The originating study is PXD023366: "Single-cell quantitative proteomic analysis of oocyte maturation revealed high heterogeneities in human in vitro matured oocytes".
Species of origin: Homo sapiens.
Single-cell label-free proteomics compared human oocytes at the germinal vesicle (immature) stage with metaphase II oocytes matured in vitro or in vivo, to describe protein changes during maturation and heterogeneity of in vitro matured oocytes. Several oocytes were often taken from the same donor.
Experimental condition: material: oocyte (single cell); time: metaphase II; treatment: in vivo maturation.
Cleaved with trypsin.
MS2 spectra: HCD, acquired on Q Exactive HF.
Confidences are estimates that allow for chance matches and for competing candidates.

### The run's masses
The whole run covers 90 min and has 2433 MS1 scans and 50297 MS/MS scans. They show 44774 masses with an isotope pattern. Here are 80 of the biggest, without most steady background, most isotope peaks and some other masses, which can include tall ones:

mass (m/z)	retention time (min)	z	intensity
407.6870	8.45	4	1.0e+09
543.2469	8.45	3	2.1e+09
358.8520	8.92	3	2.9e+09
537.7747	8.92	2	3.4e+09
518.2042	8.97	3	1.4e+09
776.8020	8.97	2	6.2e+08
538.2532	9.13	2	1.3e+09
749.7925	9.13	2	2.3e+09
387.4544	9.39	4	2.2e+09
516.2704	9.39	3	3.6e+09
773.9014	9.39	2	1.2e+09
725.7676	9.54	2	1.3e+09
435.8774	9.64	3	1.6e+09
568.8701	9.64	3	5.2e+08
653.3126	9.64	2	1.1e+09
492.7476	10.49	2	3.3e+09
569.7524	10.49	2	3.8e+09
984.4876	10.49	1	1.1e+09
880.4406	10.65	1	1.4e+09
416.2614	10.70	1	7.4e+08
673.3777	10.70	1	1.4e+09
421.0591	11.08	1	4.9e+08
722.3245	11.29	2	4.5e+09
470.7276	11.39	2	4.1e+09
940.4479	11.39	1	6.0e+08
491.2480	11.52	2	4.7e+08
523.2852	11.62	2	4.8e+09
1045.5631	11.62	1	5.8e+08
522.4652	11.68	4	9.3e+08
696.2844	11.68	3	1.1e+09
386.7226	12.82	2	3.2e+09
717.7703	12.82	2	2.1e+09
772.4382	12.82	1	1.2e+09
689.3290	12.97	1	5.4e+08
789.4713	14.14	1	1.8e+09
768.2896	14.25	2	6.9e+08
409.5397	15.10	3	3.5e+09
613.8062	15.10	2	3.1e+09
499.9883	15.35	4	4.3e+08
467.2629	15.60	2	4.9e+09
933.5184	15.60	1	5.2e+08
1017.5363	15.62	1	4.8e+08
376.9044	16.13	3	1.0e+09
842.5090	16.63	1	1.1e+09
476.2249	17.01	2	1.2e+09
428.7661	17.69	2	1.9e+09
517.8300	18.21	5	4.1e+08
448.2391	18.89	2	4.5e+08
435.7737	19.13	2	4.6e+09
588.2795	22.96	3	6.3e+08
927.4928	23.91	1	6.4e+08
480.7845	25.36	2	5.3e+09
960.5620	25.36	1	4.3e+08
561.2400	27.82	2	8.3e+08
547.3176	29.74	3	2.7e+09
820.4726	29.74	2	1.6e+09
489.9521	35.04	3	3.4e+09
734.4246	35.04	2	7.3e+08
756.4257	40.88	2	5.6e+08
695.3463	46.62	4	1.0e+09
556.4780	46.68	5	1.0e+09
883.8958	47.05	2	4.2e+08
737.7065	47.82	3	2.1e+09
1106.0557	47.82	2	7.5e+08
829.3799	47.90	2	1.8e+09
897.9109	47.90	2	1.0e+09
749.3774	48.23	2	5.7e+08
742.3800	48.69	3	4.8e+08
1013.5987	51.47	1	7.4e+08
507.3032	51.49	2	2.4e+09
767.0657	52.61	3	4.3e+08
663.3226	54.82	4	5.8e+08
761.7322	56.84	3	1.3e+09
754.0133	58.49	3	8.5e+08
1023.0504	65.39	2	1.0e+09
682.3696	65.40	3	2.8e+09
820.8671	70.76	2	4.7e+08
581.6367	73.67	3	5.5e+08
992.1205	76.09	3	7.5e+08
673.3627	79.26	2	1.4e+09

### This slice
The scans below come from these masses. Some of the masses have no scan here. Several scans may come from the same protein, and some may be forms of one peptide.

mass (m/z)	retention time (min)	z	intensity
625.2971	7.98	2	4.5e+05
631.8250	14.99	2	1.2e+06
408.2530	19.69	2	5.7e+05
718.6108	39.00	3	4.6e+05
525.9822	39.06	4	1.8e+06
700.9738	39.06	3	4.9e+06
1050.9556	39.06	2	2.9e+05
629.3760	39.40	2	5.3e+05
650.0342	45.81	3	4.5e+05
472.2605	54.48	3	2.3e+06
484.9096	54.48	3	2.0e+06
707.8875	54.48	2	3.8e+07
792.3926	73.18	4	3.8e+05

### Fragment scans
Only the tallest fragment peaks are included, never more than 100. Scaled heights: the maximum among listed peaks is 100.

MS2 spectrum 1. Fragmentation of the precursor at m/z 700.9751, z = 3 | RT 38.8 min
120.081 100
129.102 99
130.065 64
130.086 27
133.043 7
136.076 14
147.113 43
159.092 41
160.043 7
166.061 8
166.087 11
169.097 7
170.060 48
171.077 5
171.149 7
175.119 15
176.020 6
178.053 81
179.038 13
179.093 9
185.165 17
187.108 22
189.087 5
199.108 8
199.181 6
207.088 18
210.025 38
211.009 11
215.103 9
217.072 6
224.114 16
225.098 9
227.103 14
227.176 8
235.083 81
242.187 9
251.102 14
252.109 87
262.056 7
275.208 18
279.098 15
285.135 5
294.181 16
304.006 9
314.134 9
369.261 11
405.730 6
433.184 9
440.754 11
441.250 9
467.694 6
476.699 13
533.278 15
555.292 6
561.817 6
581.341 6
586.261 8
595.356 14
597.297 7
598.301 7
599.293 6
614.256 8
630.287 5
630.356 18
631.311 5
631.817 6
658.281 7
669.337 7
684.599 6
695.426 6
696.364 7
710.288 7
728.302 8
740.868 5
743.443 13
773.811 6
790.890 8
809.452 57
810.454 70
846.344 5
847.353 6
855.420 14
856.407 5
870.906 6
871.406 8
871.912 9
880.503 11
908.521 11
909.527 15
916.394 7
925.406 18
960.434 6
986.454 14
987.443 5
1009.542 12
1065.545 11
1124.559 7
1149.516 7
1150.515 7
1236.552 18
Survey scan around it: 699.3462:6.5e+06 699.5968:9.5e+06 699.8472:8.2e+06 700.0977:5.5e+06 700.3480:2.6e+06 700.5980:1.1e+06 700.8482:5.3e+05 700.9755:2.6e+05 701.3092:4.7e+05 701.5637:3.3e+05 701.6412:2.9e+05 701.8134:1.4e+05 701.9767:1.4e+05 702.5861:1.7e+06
Annotated peaks:
immonium F	120.081
y1-H2O	129.102
y1-NH3	130.086
immonium Y	136.076
y1	147.113
immonium W	159.092
a2	224.114
b2-NH3	235.083
b2	252.109
y2	294.181
PES internal	314.134
b7^2	433.184
y3	441.250
b8-H2O^2	467.694
b8^2	476.699
y4	555.292
PESYH internal	614.256
y5	669.337
b6-H2O	710.288
b6	728.302
b12^2	773.811
b7-H2O	847.353
y6	855.420
y14-H2O^2	916.394
y14^2	925.406
y7	986.454
y8	1149.516
y8 iso1	1150.515
y9	1236.552
Rank 1: NHPESYHSYMWNNFFK 0.99
Source protein: Glucosamine-6-phosphate deaminase 2 (GNPDA2, Q8TDQ7)

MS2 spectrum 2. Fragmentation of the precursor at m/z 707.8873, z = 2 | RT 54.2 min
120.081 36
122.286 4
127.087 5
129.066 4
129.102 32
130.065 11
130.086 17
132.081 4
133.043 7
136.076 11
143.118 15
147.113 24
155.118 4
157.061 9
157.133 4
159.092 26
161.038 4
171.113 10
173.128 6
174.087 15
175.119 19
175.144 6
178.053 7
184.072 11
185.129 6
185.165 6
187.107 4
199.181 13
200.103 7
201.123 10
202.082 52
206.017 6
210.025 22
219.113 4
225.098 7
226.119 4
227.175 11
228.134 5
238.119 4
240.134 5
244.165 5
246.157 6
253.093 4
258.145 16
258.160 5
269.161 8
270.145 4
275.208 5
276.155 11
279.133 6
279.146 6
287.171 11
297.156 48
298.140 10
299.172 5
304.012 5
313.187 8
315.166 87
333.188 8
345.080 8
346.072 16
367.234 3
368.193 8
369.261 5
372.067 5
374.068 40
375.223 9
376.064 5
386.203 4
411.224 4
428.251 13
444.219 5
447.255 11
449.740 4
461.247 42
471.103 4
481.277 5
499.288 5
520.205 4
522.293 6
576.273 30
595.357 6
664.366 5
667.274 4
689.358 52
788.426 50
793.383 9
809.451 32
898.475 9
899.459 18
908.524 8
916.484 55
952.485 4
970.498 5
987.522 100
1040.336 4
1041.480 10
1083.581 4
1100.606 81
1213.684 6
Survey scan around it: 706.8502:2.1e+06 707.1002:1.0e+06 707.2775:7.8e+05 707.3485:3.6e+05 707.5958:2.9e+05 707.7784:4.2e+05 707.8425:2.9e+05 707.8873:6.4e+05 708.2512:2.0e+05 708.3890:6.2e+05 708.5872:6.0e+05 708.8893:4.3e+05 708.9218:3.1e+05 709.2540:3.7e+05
Annotated peaks:
LA-CO internal	157.133
SI-CO internal	173.128
a2	174.087
y1	175.119
b2-H2O	184.072
LA internal	185.129
IL-CO internal	199.181
AQ internal	200.103
SI internal	201.123
b2	202.082
IL internal	227.175
QV internal	228.134
y2	246.157
a3	287.171
b3-H2O	297.156
b3-NH3	298.140
AQV internal	299.172
LAQ internal	313.187
b3	315.166
y3	333.188
y7-NH3^2	386.203
b4-NH3	411.224
b4	428.251
y4-NH3	444.219
y8-H2O^2	449.740
y4	461.247
b5-H2O	481.277
b5	499.288
y5	576.273
y6	689.358
y7	788.426
y8-H2O	898.475
y8-NH3	899.459
y8	916.484
y9-NH3	970.498
y9	987.522
y10-NH3	1083.581
y10	1100.606
y11	1213.684
Rank 1: NSILAQVLDQSAR 0.99
Source protein: Programmed cell death protein 5 (PDCD5, O14737)

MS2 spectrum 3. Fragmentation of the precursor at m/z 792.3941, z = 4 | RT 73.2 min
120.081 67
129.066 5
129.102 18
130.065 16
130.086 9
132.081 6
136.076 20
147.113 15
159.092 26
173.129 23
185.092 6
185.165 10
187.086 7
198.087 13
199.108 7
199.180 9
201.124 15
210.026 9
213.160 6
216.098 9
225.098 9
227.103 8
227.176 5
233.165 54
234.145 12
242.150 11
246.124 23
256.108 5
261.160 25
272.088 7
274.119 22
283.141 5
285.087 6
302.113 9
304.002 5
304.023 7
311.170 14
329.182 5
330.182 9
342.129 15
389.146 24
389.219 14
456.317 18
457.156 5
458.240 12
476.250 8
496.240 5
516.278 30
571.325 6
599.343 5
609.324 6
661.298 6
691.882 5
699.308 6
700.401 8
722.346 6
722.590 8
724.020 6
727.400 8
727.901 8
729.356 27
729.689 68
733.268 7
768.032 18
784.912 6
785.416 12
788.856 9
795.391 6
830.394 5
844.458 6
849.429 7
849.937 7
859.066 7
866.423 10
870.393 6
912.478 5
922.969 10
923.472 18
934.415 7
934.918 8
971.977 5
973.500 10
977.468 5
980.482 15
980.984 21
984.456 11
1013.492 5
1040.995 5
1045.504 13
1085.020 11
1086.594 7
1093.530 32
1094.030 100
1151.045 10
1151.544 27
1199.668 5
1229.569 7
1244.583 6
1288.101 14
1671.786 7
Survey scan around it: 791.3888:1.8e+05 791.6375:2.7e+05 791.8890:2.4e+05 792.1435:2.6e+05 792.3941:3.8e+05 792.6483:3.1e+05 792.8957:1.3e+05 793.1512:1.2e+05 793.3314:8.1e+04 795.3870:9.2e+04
Annotated peaks:
y1-H2O	129.102
y1-NH3	130.086
immonium Y	136.076
y1	147.113
y4	456.317
b6	661.298
b14^2	788.856
y7	844.458
b15^2	870.393
b16^2	934.918
y8	973.500
b17^2	984.456
y26^3	1013.492
b18^2	1040.995
y9	1086.594
y10	1199.668
Rank 1: KTC[Carbamidomethyl]GDVLDNLKGDC[Carbamidomethyl]YQ[Deamidated]VLIEDC[Carbamidomethyl]IPVLK 0.70; or KTC[Carbamidomethyl]GDVLDN[Deamidated]LKGDC[Carbamidomethyl]YQVLIEDC[Carbamidomethyl]IPVLK 0.10; or KTC[Carbamidomethyl]GDVLDNLKGDC[Carbamidomethyl]YQVLIEDC[Carbamidomethyl]IPVLK with an M+1 precursor 0.05
Source protein: Spermine synthase (SMS, P52788)

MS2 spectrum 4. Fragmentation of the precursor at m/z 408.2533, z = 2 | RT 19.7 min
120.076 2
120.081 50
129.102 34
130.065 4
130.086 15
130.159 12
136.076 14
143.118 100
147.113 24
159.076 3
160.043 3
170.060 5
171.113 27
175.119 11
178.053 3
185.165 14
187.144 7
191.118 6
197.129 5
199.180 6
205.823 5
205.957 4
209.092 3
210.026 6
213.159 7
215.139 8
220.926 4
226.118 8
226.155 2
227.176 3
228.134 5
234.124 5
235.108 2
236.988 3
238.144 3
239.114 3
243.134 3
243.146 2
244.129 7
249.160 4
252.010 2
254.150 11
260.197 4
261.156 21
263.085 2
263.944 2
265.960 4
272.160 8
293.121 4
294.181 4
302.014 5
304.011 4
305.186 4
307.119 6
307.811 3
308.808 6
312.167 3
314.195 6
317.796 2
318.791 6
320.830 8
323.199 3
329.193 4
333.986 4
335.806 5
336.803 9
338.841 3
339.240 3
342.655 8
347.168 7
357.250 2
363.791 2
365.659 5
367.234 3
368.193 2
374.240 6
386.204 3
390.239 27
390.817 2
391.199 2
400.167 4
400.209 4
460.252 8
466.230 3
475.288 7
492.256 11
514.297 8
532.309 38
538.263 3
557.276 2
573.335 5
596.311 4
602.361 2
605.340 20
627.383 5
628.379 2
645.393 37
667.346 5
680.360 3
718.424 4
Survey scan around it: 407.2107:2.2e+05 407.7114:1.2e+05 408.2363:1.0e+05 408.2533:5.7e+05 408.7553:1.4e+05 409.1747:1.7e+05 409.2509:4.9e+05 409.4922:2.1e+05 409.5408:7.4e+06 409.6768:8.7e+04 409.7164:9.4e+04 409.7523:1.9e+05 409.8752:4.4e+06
Annotated peaks:
y1-H2O	129.102
y1-NH3	130.086
a2	143.118
y1	147.113
b2	171.113
y4^2	238.144
y2-H2O	243.146
y2-NH3	244.129
LGT-H2O internal	254.150
y2	261.156
LGT internal	272.160
y6-H2O^2	314.195
y6^2	323.199
y3	374.240
GTLN internal	386.204
y4	475.288
y5-H2O	514.297
y5	532.309
y6-H2O	627.383
y6	645.393
Rank 1: GILGTLNK 0.95
Source protein: Shootin-1 (SHTN1, A0MZ66)

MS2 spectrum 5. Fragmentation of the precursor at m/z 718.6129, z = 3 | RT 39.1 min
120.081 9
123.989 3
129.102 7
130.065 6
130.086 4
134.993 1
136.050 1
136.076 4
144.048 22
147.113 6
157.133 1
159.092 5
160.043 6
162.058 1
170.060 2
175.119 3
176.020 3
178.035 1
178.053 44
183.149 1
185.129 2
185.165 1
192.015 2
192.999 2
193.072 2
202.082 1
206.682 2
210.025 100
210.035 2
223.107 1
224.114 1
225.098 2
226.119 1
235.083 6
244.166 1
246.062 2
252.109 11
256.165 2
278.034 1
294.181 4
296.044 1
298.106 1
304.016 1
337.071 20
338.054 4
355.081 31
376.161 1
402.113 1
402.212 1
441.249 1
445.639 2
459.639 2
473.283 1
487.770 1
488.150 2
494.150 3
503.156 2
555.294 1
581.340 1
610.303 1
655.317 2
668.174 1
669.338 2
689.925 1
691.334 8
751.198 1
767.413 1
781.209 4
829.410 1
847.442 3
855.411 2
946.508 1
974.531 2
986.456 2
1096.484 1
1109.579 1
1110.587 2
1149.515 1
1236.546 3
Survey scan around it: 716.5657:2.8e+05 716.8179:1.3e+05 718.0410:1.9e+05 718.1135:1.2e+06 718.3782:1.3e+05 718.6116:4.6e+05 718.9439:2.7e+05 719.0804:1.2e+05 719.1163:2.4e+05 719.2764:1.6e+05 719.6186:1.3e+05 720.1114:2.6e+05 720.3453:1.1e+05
Relative to scan 1, this peptide measures about 52.91 Da heavier. The peaks in common include scan 1's y2, y3, y4, y5, y6, y7, y8 and y9. Shifted by that mass, divided by the ion's charge: scan 1's b6 to 781.209, b7^2 to 459.639, b8^2 to 503.156.
Annotated peaks:
immonium F	120.081
y1-H2O	129.102
y1-NH3	130.086
immonium Y	136.076
y1	147.113
immonium W	159.092
a2	224.114
b2-NH3	235.083
b2	252.109
y2	294.181
y3	441.249
b7^2	459.639
b8-H2O^2	494.150
b8^2	503.156
y4	555.294
y5	669.338
b6	781.209
y6	855.411
y7	986.456
y8	1149.515
y9	1236.546
Rank 1: NHPESYHSYMWNNFFK, carrying an iron(III) ion in place of three protons (+52.911 Da) at an undetermined site 0.90
Source protein: Glucosamine-6-phosphate deaminase 2 (GNPDA2, Q8TDQ7)

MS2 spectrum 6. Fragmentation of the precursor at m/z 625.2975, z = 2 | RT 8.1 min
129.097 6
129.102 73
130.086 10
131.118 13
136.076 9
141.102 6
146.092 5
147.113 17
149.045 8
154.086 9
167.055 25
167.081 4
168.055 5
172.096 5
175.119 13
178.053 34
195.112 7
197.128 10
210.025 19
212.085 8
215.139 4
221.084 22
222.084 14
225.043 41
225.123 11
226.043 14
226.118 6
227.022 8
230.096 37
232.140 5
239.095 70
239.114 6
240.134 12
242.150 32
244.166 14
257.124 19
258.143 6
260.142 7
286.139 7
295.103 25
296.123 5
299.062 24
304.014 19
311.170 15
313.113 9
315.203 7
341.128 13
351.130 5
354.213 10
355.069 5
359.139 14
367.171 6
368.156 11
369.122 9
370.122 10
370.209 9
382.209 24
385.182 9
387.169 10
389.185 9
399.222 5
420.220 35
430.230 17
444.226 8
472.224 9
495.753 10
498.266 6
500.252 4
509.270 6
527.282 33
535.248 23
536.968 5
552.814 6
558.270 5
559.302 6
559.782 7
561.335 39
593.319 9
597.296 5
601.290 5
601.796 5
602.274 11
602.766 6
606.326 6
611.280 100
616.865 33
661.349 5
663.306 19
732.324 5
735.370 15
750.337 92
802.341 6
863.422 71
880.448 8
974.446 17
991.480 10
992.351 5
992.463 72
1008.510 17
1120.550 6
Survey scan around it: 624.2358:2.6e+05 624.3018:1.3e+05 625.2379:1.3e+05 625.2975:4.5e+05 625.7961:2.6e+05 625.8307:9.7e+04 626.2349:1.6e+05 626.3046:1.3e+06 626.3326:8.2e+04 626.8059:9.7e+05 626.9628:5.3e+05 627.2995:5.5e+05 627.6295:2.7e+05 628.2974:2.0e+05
Annotated peaks: nothing assigned
Rank 1: unidentified

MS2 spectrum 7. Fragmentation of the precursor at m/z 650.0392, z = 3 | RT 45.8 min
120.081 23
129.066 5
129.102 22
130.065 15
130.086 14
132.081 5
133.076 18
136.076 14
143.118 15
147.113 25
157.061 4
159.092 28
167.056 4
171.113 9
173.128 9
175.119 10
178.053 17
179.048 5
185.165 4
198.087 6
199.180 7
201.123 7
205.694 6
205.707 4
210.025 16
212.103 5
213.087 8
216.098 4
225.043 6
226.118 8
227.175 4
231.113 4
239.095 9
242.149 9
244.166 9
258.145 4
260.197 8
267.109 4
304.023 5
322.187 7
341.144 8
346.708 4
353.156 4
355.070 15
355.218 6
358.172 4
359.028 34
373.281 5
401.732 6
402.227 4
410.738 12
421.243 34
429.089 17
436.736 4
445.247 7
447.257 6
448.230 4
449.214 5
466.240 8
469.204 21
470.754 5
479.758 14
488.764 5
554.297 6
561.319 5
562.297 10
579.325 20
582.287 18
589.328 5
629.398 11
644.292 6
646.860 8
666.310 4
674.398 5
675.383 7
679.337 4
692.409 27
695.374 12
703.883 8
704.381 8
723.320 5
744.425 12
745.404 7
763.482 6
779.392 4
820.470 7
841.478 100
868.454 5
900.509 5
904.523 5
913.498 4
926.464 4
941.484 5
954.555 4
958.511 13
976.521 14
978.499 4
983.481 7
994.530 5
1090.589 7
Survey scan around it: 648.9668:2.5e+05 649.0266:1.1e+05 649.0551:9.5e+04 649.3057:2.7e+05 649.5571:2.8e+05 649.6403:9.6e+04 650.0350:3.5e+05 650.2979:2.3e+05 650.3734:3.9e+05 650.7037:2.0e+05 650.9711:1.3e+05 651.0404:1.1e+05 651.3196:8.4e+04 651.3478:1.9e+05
Annotated peaks:
y1-H2O	129.102
y1-NH3	130.086
y1	147.113
b2-H2O	198.087
b2	216.098
y2	260.197
PDQ internal	341.144
b6^2	346.708
b3	353.156
y3	373.281
b7-H2O^2	401.732
b7-NH3^2	402.227
b7^2	410.738
y7^2	421.243
b8-H2O^2	445.247
b4-H2O	448.230
b4-NH3	449.214
b4	466.240
PDQQ internal	469.204
b9-H2O^2	488.764
b5-H2O	561.319
b5-NH3	562.297
b5	579.325
PDQQL internal	582.287
y5	629.398
b6-H2O	674.398
b6-NH3	675.383
b6	692.409
PDQQLL internal	695.374
y6	744.425
b7	820.470
y7	841.478
y8	954.555
b9-H2O	976.521
b9	994.530
b10-NH3	1090.589
Rank 1: QSHLLLQSSIPDQQLLK 0.90
Source protein: Shootin-1 (SHTN1, A0MZ66)

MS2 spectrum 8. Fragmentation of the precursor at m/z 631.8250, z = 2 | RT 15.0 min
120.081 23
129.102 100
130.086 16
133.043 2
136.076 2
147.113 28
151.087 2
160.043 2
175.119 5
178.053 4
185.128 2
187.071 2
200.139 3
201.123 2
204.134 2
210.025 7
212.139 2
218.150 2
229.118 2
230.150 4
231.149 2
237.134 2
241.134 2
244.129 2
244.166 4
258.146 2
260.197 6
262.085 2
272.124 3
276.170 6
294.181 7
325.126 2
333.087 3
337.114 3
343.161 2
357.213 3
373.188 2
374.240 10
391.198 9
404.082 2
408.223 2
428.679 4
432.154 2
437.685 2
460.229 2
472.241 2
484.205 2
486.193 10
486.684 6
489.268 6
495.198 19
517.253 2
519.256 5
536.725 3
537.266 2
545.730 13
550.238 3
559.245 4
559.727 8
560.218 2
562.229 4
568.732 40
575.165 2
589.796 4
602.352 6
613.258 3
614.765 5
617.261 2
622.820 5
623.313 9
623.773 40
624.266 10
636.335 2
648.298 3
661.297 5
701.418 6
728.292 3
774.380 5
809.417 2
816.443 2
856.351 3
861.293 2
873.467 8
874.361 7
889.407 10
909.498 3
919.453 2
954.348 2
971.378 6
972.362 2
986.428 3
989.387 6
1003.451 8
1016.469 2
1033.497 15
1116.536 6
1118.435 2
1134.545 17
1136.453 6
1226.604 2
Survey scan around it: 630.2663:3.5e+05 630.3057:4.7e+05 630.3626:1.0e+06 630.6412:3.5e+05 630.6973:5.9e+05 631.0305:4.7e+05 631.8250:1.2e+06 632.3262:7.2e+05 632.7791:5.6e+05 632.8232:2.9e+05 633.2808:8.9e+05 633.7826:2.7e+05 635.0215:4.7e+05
Annotated peaks:
y1-H2O	129.102
y1-NH3	130.086
immonium C(cam)	133.043
y1	147.113
b2-H2O	212.139
b2	230.150
y2	260.197
GDV internal	272.124
C[Carbamidomethyl]GD internal	333.087
LDN internal	343.161
y3-NH3	357.213
y3	374.240
C[Carbamidomethyl]GDV internal	432.154
y4-NH3	472.241
y4	489.268
y9^2	517.253
b5	562.229
y5	602.352
prec-H2O^2	622.820
prec-NH3^2	623.313
b6	661.297
y6	701.418
b7	774.380
y7	816.443
y8	873.467
b8	889.407
b9-NH3	986.428
b9	1003.451
y9-NH3	1016.469
y9	1033.497
b10	1116.536
y10	1134.545
Rank 1: KTC[Carbamidomethyl]GDVLDNLK 0.99
Source protein: Spermine synthase (SMS, P52788)

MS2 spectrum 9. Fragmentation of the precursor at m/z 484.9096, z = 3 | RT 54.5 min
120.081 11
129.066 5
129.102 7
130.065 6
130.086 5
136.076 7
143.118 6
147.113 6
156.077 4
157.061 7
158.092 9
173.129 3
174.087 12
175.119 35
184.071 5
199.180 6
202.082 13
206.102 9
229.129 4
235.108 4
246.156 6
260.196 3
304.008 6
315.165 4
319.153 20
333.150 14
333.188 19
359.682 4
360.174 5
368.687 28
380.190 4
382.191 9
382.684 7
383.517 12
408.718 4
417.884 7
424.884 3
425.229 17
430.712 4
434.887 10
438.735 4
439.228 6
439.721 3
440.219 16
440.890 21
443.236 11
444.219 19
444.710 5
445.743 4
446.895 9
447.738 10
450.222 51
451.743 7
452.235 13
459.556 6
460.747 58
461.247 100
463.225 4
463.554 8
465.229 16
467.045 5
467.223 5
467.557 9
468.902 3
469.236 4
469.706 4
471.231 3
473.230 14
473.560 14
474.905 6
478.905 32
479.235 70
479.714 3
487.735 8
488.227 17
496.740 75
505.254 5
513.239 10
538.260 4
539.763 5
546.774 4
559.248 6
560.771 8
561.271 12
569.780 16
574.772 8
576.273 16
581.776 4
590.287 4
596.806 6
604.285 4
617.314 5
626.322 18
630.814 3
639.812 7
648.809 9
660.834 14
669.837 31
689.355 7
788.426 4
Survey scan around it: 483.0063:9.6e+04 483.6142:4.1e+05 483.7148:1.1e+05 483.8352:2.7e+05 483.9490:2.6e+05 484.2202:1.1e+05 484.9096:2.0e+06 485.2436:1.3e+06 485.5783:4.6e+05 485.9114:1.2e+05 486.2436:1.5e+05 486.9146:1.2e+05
Annotated peaks: nothing assigned
Rank 1: not identified

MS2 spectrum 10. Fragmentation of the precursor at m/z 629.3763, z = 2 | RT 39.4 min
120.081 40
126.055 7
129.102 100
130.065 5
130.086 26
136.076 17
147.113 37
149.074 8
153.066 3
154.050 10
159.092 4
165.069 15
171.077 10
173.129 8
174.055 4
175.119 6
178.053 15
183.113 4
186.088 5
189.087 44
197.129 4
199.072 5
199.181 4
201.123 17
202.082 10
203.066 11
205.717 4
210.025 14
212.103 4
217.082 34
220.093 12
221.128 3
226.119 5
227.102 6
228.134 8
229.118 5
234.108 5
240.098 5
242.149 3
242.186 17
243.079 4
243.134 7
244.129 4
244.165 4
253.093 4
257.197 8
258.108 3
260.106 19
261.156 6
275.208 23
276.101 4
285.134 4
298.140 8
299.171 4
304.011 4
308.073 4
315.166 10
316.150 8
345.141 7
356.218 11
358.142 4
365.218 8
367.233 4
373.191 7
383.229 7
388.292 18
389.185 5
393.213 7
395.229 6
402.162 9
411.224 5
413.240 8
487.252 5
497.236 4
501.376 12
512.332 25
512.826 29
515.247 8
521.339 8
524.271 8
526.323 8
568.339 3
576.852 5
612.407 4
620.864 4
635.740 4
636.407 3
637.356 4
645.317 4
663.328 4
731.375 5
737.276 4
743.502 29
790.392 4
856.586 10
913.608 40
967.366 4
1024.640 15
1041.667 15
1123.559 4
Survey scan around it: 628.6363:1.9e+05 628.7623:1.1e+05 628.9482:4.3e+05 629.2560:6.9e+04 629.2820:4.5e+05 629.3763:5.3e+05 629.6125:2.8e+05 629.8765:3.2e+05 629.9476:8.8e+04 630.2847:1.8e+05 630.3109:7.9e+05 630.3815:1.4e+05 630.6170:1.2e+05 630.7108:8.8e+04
Annotated peaks:
y1-H2O	129.102
y1-NH3	130.086
y1	147.113
a2	189.087
b2-H2O	199.072
b2	217.082
y2-H2O	257.197
y2	275.208
QGL internal	299.171
b3	345.141
LIE internal	356.218
y3	388.292
b4	402.162
GLIE internal	413.240
a5	487.252
b5-H2O	497.236
y4	501.376
y9-H2O^2	512.332
y9-NH3^2	512.826
b5	515.247
y9^2	521.339
y10-H2O^2	576.852
y5-H2O	612.407
prec-NH3^2	620.864
y6	743.502
y7	856.586
y8	913.608
y9-NH3	1024.640
y9	1041.667
Rank 1: SEQGLIEILKK 0.99
Source protein: Programmed cell death protein 5 (PDCD5, O14737)

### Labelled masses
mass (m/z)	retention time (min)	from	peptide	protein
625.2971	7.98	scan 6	no label	-
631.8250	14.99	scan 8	KTC[Carbamidomethyl]GDVLDNLK	SMS
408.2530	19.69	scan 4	GILGTLNK	SHTN1
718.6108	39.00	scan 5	NHPESYHSYMWNNFFK with an iron(III) ion in place of three protons (+52.911 Da) (unlocalised)	GNPDA2
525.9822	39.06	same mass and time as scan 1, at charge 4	NHPESYHSYMWNNFFK	GNPDA2
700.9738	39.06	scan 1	NHPESYHSYMWNNFFK	GNPDA2
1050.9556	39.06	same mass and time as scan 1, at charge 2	NHPESYHSYMWNNFFK	GNPDA2
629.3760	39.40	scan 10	SEQGLIEILKK	PDCD5
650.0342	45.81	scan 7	QSHLLLQSSIPDQQLLK	SHTN1
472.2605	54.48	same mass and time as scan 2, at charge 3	NSILAQVLDQSAR	PDCD5
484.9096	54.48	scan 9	no label	-
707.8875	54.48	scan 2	NSILAQVLDQSAR	PDCD5
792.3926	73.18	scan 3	KTC[Carbamidomethyl]GDVLDNLKGDC[Carbamidomethyl]YQ[Deamidated]VLIEDC[Carbamidomethyl]IPVLK (modification uncertain)	SMS

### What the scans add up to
- Scans 2 and 10: 2 peptides of Programmed cell death protein 5 (PDCD5, O14737). These scans cover residues 41-53 and 88-98 of its 125 residues.
- Scans 3 and 8: 2 peptides of Spermine synthase (SMS, P52788). These scans cover residues 235-261 of its 366 residues.
- Scans 4 and 7: 2 peptides of Shootin-1 (SHTN1, A0MZ66). These scans cover residues 248-264 and 451-458 of its 631 residues.